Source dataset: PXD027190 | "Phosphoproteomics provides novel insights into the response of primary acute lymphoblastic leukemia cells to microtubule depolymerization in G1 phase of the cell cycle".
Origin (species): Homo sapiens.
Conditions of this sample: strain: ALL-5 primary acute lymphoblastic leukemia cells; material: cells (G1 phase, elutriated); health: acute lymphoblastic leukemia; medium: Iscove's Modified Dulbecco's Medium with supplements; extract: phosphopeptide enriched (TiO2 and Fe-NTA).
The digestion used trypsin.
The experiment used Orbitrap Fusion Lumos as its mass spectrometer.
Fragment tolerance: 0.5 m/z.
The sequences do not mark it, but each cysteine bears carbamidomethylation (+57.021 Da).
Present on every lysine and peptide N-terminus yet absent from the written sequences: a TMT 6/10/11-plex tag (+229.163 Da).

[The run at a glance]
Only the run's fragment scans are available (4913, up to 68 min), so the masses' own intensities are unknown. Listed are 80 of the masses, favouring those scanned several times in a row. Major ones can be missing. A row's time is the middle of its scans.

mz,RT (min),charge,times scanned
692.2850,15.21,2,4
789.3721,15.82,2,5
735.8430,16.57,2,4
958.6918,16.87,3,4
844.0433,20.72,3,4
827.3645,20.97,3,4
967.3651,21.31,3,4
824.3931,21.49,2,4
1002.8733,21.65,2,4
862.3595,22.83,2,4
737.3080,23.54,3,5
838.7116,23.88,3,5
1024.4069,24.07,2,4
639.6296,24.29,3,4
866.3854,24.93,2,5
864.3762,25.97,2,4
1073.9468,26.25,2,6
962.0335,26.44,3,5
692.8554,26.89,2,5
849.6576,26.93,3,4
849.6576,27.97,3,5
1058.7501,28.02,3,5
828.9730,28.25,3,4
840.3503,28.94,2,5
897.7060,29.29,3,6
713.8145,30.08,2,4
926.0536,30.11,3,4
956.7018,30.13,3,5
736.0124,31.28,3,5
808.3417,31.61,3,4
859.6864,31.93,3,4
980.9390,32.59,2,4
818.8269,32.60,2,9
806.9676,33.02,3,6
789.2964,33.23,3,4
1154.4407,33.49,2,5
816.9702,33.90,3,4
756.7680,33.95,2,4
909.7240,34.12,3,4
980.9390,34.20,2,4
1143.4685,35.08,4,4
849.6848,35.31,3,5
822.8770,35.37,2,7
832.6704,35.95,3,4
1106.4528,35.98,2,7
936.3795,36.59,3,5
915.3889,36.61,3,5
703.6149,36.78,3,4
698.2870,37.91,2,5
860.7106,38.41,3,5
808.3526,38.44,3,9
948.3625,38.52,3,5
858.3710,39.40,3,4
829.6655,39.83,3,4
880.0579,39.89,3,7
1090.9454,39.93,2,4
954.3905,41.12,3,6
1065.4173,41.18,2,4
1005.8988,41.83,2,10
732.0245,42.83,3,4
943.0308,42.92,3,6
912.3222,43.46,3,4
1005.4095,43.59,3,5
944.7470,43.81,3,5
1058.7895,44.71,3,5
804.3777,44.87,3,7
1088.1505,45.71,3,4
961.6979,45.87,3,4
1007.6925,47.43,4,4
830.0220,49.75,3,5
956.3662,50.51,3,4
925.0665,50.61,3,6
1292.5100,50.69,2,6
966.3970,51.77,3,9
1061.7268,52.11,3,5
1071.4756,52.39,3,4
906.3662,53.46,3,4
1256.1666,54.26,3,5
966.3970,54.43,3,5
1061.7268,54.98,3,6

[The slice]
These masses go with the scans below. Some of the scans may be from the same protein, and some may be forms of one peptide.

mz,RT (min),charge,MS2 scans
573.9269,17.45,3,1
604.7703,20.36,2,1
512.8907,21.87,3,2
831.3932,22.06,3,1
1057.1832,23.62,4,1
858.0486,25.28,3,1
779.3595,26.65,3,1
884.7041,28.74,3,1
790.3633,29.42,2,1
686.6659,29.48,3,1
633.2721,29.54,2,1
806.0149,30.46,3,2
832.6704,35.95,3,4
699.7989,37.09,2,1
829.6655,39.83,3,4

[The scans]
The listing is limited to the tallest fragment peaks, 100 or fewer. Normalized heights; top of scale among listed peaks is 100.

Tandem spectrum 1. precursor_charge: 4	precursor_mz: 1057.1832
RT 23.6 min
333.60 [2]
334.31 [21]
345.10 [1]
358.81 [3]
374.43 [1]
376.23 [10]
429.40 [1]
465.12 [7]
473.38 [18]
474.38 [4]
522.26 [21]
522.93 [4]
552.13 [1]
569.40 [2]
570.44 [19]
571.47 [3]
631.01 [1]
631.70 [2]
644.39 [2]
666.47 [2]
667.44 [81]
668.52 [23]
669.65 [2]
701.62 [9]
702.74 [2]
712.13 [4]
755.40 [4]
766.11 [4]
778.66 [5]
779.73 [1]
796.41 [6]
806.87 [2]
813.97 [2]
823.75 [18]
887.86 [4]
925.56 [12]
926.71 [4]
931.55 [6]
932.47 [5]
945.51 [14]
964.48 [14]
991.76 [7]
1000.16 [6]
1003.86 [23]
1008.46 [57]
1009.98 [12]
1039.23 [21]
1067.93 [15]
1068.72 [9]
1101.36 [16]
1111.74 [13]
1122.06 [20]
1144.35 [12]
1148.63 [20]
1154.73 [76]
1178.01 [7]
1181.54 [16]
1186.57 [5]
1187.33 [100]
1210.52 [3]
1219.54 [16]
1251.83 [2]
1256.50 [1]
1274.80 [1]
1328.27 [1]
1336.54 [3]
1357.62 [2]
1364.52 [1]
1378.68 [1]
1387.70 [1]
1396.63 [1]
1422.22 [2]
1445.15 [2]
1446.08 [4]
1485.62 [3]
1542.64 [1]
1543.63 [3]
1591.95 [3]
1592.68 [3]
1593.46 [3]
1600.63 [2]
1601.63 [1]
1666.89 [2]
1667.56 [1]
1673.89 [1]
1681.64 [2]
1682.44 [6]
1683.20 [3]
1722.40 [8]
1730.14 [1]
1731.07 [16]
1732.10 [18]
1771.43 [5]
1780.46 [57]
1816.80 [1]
Fragment matches: y1 (376.23), y2 (473.38), y3 (570.44), y4 (667.44), y4++ (334.31), y6 (925.56), y9 (1336.54), b2++ (358.81), b4++ (465.12), b5++ (522.26), b8++ (701.62), b9++ (766.11), b10++ (823.75), b12++ (945.51), b13++ (1009.98), b14++ (1067.93), b20+++ (964.48), b23+++ (1101.36), b24+++ (1144.35), b25++ (1780.46), b25+++ (1187.33), b17-H3PO4++ (1210.52), b20-H3PO4+++ (931.55), b24-H3PO4+++ (1111.74), b25-H3PO4++ (1731.07), b25-H3PO4+++ (1154.73), b26+++ or b27-H3PO4+++ (1219.54), y2 13C (474.38), y3 13C (571.47), y4 13C (668.52), y6 13C (926.71)
Top candidate: KEPDDSRDEDEDEDES[+79.9663]SEEDS[+79.9663]EDEEPPPK [40%] or KEPDDSRDEDEDEDESS[+79.9663]EEDS[+79.9663]EDEEPPPK [35%] or KEPDDSRDEDEDEDES[+79.9663]S[+79.9663]EEDSEDEEPPPK [20%]

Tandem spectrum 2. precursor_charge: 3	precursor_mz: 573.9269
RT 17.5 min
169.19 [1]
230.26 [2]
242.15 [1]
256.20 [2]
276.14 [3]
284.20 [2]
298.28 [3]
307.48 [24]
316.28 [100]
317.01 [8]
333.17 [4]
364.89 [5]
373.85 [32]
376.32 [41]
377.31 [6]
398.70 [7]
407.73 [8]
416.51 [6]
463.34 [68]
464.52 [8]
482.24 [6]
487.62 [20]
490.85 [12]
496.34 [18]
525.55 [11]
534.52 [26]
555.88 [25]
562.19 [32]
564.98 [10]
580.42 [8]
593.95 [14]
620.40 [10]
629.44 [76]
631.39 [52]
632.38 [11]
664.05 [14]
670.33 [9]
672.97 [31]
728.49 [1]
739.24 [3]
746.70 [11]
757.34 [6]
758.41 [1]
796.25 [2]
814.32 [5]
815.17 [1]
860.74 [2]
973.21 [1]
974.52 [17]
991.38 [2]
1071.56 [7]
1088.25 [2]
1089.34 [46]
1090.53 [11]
Fragment matches: y1 (376.32), y2 (463.34), y3 (534.52), y4 (631.39), y4++ (316.28), y5 (746.70), y5++ (373.85), y7++ (482.24), b4 (670.33), b5 (757.34), b6 (814.32), b6++ (407.73), b7 (974.52), b7++ (487.62), b8 (1089.34), b9++ (593.95), b10++ (629.44), b11++ (672.97), b5-H2O (739.24), b6-H2O++ (398.70), b8-H3PO4 (991.38), b8-H2O (1071.56), b8-H3PO4++ (496.34), b10-H3PO4++ (580.42), b10-H2O++ (620.40), b11-H2O++ (664.05), y1 13C (377.31), y2 13C (464.52), y4 13C (632.38), b5 13C (758.41), b6 13C (815.17), b8 13C (1090.53)
Top candidate: SAS[+79.9663]DSGCDPASK [85%] or S[+79.9663]ASDSGCDPASK [10%]

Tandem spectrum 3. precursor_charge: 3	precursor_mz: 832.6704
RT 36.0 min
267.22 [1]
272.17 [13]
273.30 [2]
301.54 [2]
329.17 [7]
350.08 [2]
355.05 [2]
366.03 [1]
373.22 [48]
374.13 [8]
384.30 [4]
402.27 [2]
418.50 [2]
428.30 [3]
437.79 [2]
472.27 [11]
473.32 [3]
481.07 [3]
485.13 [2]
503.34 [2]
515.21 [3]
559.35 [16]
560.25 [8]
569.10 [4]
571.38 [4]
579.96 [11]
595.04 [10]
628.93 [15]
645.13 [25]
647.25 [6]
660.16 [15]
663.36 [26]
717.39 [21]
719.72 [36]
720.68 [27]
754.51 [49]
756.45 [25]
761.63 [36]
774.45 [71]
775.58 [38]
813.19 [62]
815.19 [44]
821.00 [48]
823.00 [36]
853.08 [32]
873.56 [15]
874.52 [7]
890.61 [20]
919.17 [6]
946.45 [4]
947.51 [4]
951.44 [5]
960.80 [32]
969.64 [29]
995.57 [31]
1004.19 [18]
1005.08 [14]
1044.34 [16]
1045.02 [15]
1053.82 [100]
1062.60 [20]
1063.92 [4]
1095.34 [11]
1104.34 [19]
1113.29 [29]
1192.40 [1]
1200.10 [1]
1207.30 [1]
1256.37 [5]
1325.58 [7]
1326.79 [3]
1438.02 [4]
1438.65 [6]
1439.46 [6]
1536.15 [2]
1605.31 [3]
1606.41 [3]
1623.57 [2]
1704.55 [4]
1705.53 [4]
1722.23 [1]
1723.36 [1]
Fragment matches: y2 (272.17), y3 (373.22), y4 (472.27), y5 (559.35), y6 (660.16), y7 (717.39), y8 (774.45), y9 (873.56), y10++ (481.07), b2 (418.50), b8 (1256.37), b8++ (628.93), b11 (1623.57), b13++ (890.61), b14++ (919.17), b15++ (969.64), b17++ (1062.60), b18++ (1113.29), y8-H2O (756.45), y17-H2O++ (947.51), b8-H3PO4++ (579.96), b9-H3PO4 (1325.58), b9-H3PO4++ (663.36), b10-H3PO4 (1438.65), b10-H3PO4++ (719.72), b12-H2O (1704.55), b12-H3PO4++ (813.19), b12-H2O++ (853.08), b16-H2O++ (1004.19), b18-H3PO4++ (1063.92), y10 or b15-H2O++ (960.80), b18-H2O++ or b18-NH3++ (1104.34), y3 13C (374.13), y4 13C (473.32), y5 13C (560.25), y8 13C (775.58), y9 13C (874.52), b10-H3PO4 13C (1439.46)
Top candidate: TSS[+79.9663]TCS[+79.9663]NES[+79.9663]LSVGGTSVTPR [15%] or T[+79.9663]S[+79.9663]STCSNES[+79.9663]LSVGGTSVTPR [15%] or T[+79.9663]SS[+79.9663]TCSNES[+79.9663]LSVGGTSVTPR [10%] or TSST[+79.9663]CS[+79.9663]NES[+79.9663]LSVGGTSVTPR [10%] or other [50%]

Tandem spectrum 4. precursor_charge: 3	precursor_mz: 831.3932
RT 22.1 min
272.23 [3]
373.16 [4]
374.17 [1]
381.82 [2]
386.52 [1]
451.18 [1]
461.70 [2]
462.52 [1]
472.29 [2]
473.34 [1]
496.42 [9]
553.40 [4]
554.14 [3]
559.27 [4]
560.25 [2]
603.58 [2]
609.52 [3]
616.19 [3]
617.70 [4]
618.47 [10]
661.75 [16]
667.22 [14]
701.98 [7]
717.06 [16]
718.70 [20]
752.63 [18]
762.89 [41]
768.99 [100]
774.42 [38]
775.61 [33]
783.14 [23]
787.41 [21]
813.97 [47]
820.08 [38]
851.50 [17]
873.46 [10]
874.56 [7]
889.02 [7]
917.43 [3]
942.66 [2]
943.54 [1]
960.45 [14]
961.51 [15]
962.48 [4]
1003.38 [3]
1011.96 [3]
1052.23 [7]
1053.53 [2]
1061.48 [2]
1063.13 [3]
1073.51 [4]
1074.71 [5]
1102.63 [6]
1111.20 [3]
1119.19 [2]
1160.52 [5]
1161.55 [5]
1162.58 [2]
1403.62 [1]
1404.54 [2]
Fragment matches: y2 (272.23), y3 (373.16), y4 (472.29), y5 (559.27), y8 (774.42), y9 (873.46), y10 (960.45), y11 (1073.51), y12 (1160.52), y14 (1403.62), y19++ (1003.38), b9++ (667.22), b7-H3PO4++ (496.42), b8-H3PO4++ (553.40), b9-H3PO4++ (617.70), b10-H3PO4++ (661.75), b18-H3PO4++ (1011.96), y3 13C (374.17), y5 13C (560.25)
Top candidate: RTSSTCS[+79.9663]NESLSVGGTSVTPR [85%] or RTSS[+79.9663]TCSNESLSVGGTSVTPR [5%] or RTS[+79.9663]STCSNESLSVGGTSVTPR [5%]

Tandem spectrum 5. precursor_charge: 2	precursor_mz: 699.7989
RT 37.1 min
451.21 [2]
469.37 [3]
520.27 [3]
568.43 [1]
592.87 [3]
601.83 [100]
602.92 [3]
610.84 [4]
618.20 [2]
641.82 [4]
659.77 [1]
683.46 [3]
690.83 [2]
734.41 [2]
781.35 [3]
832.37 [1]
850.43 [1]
Fragment matches: y4 (618.20), b5 (781.35), y4-H3PO4 (520.27), y6-H3PO4 (734.41), b3-H3PO4 (469.37), b4-H3PO4 (568.43), b5-H3PO4 (683.46), b6-H3PO4 (850.43)
Top candidate: LGS[+79.9663]VDS[+79.9663]FER [90%]

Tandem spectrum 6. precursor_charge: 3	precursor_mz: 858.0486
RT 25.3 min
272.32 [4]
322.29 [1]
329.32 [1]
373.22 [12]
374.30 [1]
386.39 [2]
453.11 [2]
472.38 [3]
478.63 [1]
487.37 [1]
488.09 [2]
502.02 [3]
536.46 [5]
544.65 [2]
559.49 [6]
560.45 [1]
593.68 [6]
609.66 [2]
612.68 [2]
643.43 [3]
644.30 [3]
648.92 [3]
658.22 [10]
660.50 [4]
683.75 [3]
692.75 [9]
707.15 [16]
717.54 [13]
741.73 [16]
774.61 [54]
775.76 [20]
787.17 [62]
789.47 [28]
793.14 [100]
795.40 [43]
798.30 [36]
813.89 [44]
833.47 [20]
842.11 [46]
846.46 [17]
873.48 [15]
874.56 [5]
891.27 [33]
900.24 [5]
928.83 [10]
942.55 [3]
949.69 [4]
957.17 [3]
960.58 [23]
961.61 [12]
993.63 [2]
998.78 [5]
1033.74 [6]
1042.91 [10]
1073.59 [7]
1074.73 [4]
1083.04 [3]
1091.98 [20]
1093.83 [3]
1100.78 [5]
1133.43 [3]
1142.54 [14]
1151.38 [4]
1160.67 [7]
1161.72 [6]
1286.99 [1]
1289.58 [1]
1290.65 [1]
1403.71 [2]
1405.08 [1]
Fragment matches: y2 (272.32), y3 (373.22), y4 (472.38), y5 (559.49), y6 (660.50), y7 (717.54), y8 (774.61), y9 (873.48), y10 (960.58), y11 (1073.59), y12 (1160.67), y14 (1403.71), b2 (487.37), b6++ (502.02), b9++ (707.15), b13++ (900.24), b14++ (928.83), b15++ (957.17), b18++ (1100.78), y10-H2O (942.55), b7-H3PO4++ (536.46), b8-H3PO4++ (593.68), b9-H3PO4++ (658.22), b11-H2O++ or b11-NH3++ (798.30), y3 13C (374.30), y5 13C (560.45), y8 13C (775.76), y9 13C (874.56), y10 13C (961.61), y11 13C (1074.73), y12 13C (1161.72)
Top candidate: RTS[+79.9663]STCS[+79.9663]NESLSVGGTSVTPR [40%] or RTSS[+79.9663]TCS[+79.9663]NESLSVGGTSVTPR [35%] or RTSST[+79.9663]CS[+79.9663]NESLSVGGTSVTPR [5%] or other [20%]

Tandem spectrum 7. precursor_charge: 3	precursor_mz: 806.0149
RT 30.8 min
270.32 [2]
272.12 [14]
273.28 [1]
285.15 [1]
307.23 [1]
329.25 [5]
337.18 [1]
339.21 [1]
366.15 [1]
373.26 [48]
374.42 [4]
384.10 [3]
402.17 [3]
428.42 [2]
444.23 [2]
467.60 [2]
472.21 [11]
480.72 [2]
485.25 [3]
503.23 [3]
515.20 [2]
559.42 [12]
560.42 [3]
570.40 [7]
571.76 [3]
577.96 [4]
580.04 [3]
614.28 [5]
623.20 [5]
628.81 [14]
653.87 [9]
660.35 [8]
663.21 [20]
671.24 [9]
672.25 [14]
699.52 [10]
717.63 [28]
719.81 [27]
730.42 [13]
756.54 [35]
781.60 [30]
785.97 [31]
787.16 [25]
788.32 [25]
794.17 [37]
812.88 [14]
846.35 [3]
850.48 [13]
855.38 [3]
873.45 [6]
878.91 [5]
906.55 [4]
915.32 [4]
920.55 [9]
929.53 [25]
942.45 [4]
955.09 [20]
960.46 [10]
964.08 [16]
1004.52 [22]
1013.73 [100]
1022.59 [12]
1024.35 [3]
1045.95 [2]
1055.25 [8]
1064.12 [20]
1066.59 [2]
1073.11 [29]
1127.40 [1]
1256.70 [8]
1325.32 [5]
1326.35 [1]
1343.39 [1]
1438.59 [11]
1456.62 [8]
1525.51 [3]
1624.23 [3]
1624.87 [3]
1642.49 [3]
Fragment matches: y2 (272.12), y3 (373.26), y4 (472.21), y5 (559.42), y6 (660.35), y7 (717.63), y9 (873.45), y15++ (785.97), b5 (846.35), b7 (1127.40), b8 (1256.70), b8++ (628.81), b9++ (672.25), b10 (1456.62), b13++ (850.48), b14++ (878.91), b15++ (929.53), b17++ (1022.59), b18++ (1073.11), y7-H2O (699.52), y8-H2O (756.54), b6-H3PO4 (915.32), b10-H2O (1438.59), b10-H2O++ (719.81), b11-H2O (1525.51), b12-H2O++ (812.88), b15-H2O++ (920.55), b16-H2O++ (964.08), b17-H2O++ (1013.73), b18-H3PO4++ (1024.35), b18-H2O++ (1064.12), y3 13C (374.42), y5 13C (560.42)
Top candidate: TS[+79.9663]STCS[+79.9663]NESLSVGGTSVTPR [25%] or TSS[+79.9663]TCS[+79.9663]NESLSVGGTSVTPR [25%] or T[+79.9663]SSTCS[+79.9663]NESLSVGGTSVTPR [20%] or TSST[+79.9663]CS[+79.9663]NESLSVGGTSVTPR [5%] or other [25%]

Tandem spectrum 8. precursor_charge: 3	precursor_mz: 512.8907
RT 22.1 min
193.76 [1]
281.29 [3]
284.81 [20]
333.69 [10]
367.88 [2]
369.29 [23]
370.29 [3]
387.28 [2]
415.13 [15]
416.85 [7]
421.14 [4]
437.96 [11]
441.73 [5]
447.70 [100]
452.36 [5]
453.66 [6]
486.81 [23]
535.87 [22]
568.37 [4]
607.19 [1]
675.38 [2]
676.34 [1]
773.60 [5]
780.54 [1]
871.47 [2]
Fragment matches: y5++ (333.69), y6++ (369.29), b7 (871.47), y5-H3PO4 (568.37), y5-H3PO4++ (284.81)
Top candidate: MSGGAS[+79.9663]AT[+79.9663]GPRR [20%] or MS[+79.9663]GGASAT[+79.9663]GPRR [20%] or other [60%]

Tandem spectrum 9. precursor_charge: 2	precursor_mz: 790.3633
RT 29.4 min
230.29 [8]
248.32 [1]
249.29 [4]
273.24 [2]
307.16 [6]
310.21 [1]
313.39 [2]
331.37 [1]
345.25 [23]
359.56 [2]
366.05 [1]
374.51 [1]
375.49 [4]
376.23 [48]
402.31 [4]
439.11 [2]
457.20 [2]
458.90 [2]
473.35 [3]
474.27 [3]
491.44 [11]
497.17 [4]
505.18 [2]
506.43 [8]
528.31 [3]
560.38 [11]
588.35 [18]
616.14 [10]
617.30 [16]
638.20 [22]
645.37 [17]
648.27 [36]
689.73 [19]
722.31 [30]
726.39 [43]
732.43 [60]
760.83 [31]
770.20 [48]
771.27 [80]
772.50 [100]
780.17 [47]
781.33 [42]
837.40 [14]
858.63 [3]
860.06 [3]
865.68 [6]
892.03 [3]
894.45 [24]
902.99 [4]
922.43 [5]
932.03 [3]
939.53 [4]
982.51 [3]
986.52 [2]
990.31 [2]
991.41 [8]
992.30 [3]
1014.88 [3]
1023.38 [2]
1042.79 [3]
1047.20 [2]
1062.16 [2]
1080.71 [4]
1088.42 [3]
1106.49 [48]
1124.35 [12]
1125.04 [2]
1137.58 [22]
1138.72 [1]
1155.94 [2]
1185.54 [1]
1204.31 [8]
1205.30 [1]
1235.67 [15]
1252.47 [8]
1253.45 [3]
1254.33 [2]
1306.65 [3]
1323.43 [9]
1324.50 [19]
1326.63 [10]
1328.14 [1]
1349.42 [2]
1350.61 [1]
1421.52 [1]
Fragment matches: y1 (376.23), y2 (491.44), y9 (1235.67), b1 (345.25), b2 (402.31), b3 (588.35), b4 (645.37), b7 (922.43), y2-H2O (473.35), y2-NH3 (474.27), y6-H3PO4 (837.40), y7-H3PO4 (894.45), y8-H3PO4 (1080.71), y9-H3PO4 (1137.58), b8-H3PO4 (991.41), b9-H3PO4 (1106.49), a3 or y3-H3PO4 (560.38), y4-H3PO4 or a4 (617.30), b8-H3PO4 13C (992.30), y9-H3PO4 13C (1138.72)
Top candidate: DGWGGYGS[+79.9663]DK [99%]

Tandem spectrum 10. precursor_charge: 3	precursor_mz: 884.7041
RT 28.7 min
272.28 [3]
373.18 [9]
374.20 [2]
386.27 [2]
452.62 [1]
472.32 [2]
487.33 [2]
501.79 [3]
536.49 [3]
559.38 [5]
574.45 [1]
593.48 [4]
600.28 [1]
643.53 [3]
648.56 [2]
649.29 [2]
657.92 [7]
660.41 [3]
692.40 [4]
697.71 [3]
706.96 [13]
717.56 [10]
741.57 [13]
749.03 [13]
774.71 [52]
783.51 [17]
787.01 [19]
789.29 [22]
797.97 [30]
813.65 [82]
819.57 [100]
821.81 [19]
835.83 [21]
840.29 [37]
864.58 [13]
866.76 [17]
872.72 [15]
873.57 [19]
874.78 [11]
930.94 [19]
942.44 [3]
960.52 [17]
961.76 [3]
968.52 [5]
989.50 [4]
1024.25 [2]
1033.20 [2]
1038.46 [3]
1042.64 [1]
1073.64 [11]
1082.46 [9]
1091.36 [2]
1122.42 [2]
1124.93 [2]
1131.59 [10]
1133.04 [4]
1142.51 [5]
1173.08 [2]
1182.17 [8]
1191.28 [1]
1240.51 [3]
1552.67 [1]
Fragment matches: y2 (272.28), y3 (373.18), y4 (472.32), y5 (559.38), y6 (660.41), y7 (717.56), y8 (774.71), y9 (873.57), y10 (960.52), y11 (1073.64), y12 (1240.51), b1 (386.27), b2 (487.33), b3 (574.45), b6++ (501.79), b9++ (706.96), b14++ (968.52), y15-H3PO4 (1552.67), y20-H2O++ (1124.93), b7-H3PO4++ (536.49), b8-H3PO4++ (593.48), b9-H3PO4++ (657.92), b10-H3PO4++ (741.57), b11-H3PO4++ (797.97), b13-H2O++ (930.94), b16-H2O++ (1038.46), b18-H2O++ (1131.59), b19-H2O++ (1182.17), y3 13C (374.20)
Top candidate: RTSST[+79.9663]CS[+79.9663]NES[+79.9663]LSVGGTSVTPR [35%] or RTSS[+79.9663]TCS[+79.9663]NES[+79.9663]LSVGGTSVTPR [35%] or RTS[+79.9663]STCS[+79.9663]NES[+79.9663]LSVGGTSVTPR [10%] or RTS[+79.9663]S[+79.9663]TCSNES[+79.9663]LSVGGTSVTPR [5%]

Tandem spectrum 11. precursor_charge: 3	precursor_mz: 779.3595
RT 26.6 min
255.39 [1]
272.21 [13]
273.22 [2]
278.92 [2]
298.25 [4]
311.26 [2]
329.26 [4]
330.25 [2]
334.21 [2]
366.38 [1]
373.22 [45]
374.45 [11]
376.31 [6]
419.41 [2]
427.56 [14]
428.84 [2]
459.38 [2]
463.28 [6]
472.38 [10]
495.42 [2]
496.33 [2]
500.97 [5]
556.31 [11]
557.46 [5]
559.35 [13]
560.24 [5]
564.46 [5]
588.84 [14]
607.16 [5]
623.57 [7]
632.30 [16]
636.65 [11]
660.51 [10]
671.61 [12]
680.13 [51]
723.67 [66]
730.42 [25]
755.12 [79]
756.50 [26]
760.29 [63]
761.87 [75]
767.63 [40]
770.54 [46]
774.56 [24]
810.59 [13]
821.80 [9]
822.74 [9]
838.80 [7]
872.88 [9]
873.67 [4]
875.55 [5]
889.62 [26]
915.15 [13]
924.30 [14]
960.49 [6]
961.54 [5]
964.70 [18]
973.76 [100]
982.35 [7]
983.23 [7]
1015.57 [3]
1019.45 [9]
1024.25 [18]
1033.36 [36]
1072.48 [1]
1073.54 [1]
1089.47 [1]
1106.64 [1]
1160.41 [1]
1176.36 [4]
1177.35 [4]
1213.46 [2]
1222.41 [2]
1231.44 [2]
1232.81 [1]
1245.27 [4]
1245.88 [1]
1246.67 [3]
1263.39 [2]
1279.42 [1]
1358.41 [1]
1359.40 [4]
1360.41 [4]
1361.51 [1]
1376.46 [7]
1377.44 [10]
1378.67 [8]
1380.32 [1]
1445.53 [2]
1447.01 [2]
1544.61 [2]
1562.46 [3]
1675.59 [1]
Fragment matches: y2 (272.21), y3 (373.22), y4 (472.38), y5 (559.35), y6 (660.51), y8 (774.56), y10 (960.49), b8 (1176.36), b8++ (588.84), b9 (1263.39), b9++ (632.30), b10 (1376.46), b13++ (810.59), b14++ (838.80), b15++ (889.62), b17++ (982.35), b18++ (1033.36), y8-H2O (756.50), b10-H2O++ (680.13), b11-H2O++ (723.67), b17-H2O++ (973.76), b18-H2O++ (1024.25), a7 (1019.45), y5 13C (560.24), b8 13C (1177.35)
Top candidate: TSS[+79.9663]TCSNESLSVGGTSVTPR [25%] or TSSTCS[+79.9663]NESLSVGGTSVTPR [25%] or TS[+79.9663]STCSNESLSVGGTSVTPR [25%] or TSST[+79.9663]CSNESLSVGGTSVTPR [10%] or other [15%]

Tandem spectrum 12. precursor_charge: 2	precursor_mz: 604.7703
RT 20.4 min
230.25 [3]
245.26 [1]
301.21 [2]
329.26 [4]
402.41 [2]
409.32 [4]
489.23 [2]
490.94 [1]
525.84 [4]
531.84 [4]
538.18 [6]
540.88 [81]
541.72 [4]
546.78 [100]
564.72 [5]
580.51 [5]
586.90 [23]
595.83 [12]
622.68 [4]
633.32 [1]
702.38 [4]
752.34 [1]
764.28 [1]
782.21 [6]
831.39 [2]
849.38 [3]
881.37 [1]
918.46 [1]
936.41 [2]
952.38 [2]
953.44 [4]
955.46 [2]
Fragment matches: y3 (409.32), b1 (329.26), b2 (489.23), b4 (633.32), b6-H3PO4 (849.38), b7-H3PO4 (936.41), a1 (301.21), precursor-H2O++ (595.83)
Top candidate: VCGSS[+79.9663]FSR [95%]

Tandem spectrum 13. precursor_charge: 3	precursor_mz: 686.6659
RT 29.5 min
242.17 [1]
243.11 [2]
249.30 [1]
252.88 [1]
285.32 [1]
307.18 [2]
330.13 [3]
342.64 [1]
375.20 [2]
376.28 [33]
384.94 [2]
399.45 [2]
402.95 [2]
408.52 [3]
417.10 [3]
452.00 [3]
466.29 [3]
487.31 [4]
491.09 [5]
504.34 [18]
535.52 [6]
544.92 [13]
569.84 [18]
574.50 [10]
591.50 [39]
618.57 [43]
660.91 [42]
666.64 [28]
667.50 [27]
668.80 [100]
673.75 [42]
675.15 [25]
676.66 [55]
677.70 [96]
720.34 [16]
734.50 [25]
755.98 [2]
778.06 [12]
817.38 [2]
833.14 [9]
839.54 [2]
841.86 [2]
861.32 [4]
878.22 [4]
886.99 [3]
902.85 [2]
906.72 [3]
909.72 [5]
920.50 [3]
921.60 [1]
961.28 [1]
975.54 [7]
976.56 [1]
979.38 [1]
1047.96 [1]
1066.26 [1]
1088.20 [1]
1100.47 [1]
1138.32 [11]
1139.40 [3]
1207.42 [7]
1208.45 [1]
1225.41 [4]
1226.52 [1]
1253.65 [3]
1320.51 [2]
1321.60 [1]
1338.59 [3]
Fragment matches: y1 (376.28), y2 (504.34), y3 (591.50), y4 (720.34), y6 (920.50), b5 (861.32), b6 (975.54), b7 (1138.32), b7++ (569.84), b8 (1225.41), b9 (1338.59), b10++ (734.50), b11++ (778.06), b12++ (841.86), y2-NH3 (487.31), y3-NH3 (574.50), y6-H2O++ (452.00), b8-H2O (1207.42), b9-H2O++ (660.91), b12-H2O++ (833.14), y6 13C (921.60), b6 13C (976.56), b7 13C (1139.40), b8-H2O 13C (1208.45), b8 13C (1226.52)
Top candidate: AY[+79.9663]STENYSLESQK [98%]

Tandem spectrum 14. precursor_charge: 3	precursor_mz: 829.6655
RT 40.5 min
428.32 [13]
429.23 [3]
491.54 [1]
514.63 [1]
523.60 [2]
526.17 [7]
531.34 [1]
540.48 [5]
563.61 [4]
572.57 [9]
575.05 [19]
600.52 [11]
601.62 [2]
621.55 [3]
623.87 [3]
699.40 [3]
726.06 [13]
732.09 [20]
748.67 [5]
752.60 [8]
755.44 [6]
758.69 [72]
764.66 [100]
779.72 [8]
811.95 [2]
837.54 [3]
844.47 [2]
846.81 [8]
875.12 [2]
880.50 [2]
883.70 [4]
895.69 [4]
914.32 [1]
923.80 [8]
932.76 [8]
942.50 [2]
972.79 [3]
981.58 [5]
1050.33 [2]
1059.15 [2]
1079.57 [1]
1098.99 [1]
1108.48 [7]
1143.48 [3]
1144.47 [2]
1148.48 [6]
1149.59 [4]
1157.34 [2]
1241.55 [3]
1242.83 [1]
Fragment matches: y4 (526.17), y10++ (623.87), b9 (1241.55), b9++ (621.55), b11++ (752.60), b15++ (981.58), y4-H3PO4 (428.32), y10-H3PO4++ (575.05), b9-H3PO4 (1143.48), b9-H3PO4++ (572.57), b14-H2O++ (923.80), b15-H3PO4++ or b14++ (932.76), y4-H3PO4 13C (429.23), b9-H3PO4 13C (1144.47)
Top candidate: AEGEAEEES[+79.9663]DFDVFPSS[+79.9663]PR [50%] or AEGEAEEES[+79.9663]DFDVFPS[+79.9663]SPR [5%] or other [45%]

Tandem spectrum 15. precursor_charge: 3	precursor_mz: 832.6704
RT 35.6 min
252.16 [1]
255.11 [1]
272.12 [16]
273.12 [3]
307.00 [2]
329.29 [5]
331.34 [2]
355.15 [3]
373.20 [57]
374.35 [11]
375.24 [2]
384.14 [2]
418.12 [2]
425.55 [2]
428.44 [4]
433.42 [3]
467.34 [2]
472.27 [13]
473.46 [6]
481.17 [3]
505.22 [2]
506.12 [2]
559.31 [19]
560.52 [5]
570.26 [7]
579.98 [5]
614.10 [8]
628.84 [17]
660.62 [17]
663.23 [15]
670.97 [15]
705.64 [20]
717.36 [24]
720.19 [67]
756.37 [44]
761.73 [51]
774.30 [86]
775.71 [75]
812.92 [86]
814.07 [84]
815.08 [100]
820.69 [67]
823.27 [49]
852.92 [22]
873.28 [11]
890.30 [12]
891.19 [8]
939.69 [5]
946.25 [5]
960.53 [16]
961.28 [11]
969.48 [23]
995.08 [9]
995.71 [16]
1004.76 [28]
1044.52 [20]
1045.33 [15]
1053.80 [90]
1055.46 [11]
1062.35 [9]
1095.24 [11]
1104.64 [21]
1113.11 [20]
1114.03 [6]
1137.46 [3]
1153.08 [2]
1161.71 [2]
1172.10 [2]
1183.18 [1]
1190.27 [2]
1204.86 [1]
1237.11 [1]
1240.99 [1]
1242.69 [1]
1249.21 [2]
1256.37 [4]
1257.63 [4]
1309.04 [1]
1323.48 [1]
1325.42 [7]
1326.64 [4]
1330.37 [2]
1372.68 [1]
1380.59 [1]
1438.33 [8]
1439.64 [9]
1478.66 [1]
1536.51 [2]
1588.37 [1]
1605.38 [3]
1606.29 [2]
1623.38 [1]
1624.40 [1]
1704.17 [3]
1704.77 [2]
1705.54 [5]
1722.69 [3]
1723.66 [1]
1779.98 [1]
Fragment matches: y2 (272.12), y3 (373.20), y4 (472.27), y5 (559.31), y7 (717.36), y8 (774.30), y10 (960.53), b3 (505.22), b8 (1256.37), b8++ (628.84), b10 (1536.51), b12 (1722.69), b13++ (890.30), b15++ (969.48), b17++ (1062.35), b18++ (1113.11), y3-H2O (355.15), y8-H2O (756.37), b9-H3PO4 (1325.42), b9-H3PO4++ (663.23), b10-H3PO4++ (720.19), b12-NH3 (1705.54), b12-H2O++ (852.92), y3 13C (374.35), b12 13C (1723.66)
Top candidate: TSST[+79.9663]CS[+79.9663]NES[+79.9663]LSVGGTSVTPR [45%] or TSS[+79.9663]TCS[+79.9663]NES[+79.9663]LSVGGTSVTPR [15%] or TSS[+79.9663]T[+79.9663]CSNES[+79.9663]LSVGGTSVTPR [10%] or TS[+79.9663]STCS[+79.9663]NES[+79.9663]LSVGGTSVTPR [5%] or other [25%]

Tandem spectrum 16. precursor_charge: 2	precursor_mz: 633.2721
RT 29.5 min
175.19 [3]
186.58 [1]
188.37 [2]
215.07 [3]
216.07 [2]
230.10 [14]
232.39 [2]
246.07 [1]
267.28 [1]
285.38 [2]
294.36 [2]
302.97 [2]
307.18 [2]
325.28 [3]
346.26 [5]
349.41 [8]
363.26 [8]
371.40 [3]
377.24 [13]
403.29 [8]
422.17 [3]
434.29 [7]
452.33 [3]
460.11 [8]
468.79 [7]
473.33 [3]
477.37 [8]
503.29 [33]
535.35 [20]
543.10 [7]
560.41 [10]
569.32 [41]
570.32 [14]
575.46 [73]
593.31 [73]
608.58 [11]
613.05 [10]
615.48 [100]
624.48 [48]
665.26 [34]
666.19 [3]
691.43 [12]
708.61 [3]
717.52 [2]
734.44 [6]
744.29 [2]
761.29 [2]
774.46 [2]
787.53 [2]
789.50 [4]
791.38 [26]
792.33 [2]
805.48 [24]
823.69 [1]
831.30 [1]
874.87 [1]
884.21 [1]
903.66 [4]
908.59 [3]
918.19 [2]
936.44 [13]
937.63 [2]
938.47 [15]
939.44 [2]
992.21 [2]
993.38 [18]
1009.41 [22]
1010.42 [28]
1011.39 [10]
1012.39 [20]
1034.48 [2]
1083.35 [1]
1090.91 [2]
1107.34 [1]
Fragment matches: y1 (175.19), y3 (363.26), y4 (477.37), y5 (608.58), y6 (665.26), b1 (377.24), b2 (434.29), b5 (789.50), b6 (903.66), b7 (1034.48), y2-NH3 (215.07), y3-NH3 (346.26), y4-NH3 (460.11), y7-H3PO4 (734.44), y8-H3PO4 (791.38), b3-H3PO4 (503.29), b4-H3PO4 (560.41), b5-H3PO4 (691.43), b6-H3PO4 (805.48), b7-H3PO4 (936.44), b8-H3PO4 (993.38), a1 (349.41), a5 (761.29), precursor-H2O++ (624.48), y6 13C (666.19), y8-H3PO4 13C (792.33), b7-H3PO4 13C (937.63)
Top candidate: FGS[+79.9663]GMNMGR [99%]

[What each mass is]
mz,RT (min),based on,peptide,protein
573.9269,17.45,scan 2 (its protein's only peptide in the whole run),SAS[+79.9663]DSGCDPASK (site uncertain),KDM3B (rests on one peptide)
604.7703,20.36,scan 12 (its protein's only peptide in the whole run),VCGSS[+79.9663]FSR,VIPR2 (rests on one peptide)
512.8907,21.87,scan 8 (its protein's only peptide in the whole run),MSGGAS[+79.9663]AT[+79.9663]GPRR (only a guess),"USP19, if the peptide is right (rests on one peptide)"
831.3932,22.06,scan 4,RTSSTCS[+79.9663]NESLSVGGTSVTPR (site uncertain),TBC1D4 (or a close relative)
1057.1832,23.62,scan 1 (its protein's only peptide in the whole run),KEPDDSRDEDEDEDES[+79.9663]SEEDS[+79.9663]EDEEPPPK (site uncertain),HP1BP3 (rests on one peptide)
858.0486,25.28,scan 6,RTS[+79.9663]STCS[+79.9663]NESLSVGGTSVTPR (only a guess),"TBC1D4 (or a close relative), if the peptide is right"
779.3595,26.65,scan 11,TSS[+79.9663]TCSNESLSVGGTSVTPR (site uncertain),TBC1D4 (or a close relative)
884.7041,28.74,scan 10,RTSST[+79.9663]CS[+79.9663]NES[+79.9663]LSVGGTSVTPR (site uncertain),TBC1D4 (or a close relative)
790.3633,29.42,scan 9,DGWGGYGS[+79.9663]DK,SAFB (or a close relative)
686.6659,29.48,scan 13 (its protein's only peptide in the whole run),AY[+79.9663]STENYSLESQK,FGD6 (rests on one peptide)
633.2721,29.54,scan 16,FGS[+79.9663]GMNMGR,HNRNPM
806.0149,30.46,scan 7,TS[+79.9663]STCS[+79.9663]NESLSVGGTSVTPR (only a guess),"TBC1D4 (or a close relative), if the peptide is right"
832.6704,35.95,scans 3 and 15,TSST[+79.9663]CS[+79.9663]NES[+79.9663]LSVGGTSVTPR (only a guess),"TBC1D4 (or a close relative), if the peptide is right"
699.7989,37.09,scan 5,LGS[+79.9663]VDS[+79.9663]FER,TBC1D4 (or a close relative)
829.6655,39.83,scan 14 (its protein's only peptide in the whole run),AEGEAEEES[+79.9663]DFDVFPSS[+79.9663]PR (uncertain),"CDC37L1, if the peptide is right (rests on one peptide)"

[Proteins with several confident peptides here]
- Scans 4, 5, 10 and 11: 3 peptides of Isoform 2 of TBC1 domain family member 4 (TBC1D4, O60343-2). These scans cover residues 586-594 and 685-705 of its 1235 residues. Each could also come from a close relative. Scans 3, 6, 7 and 15 may belong here too.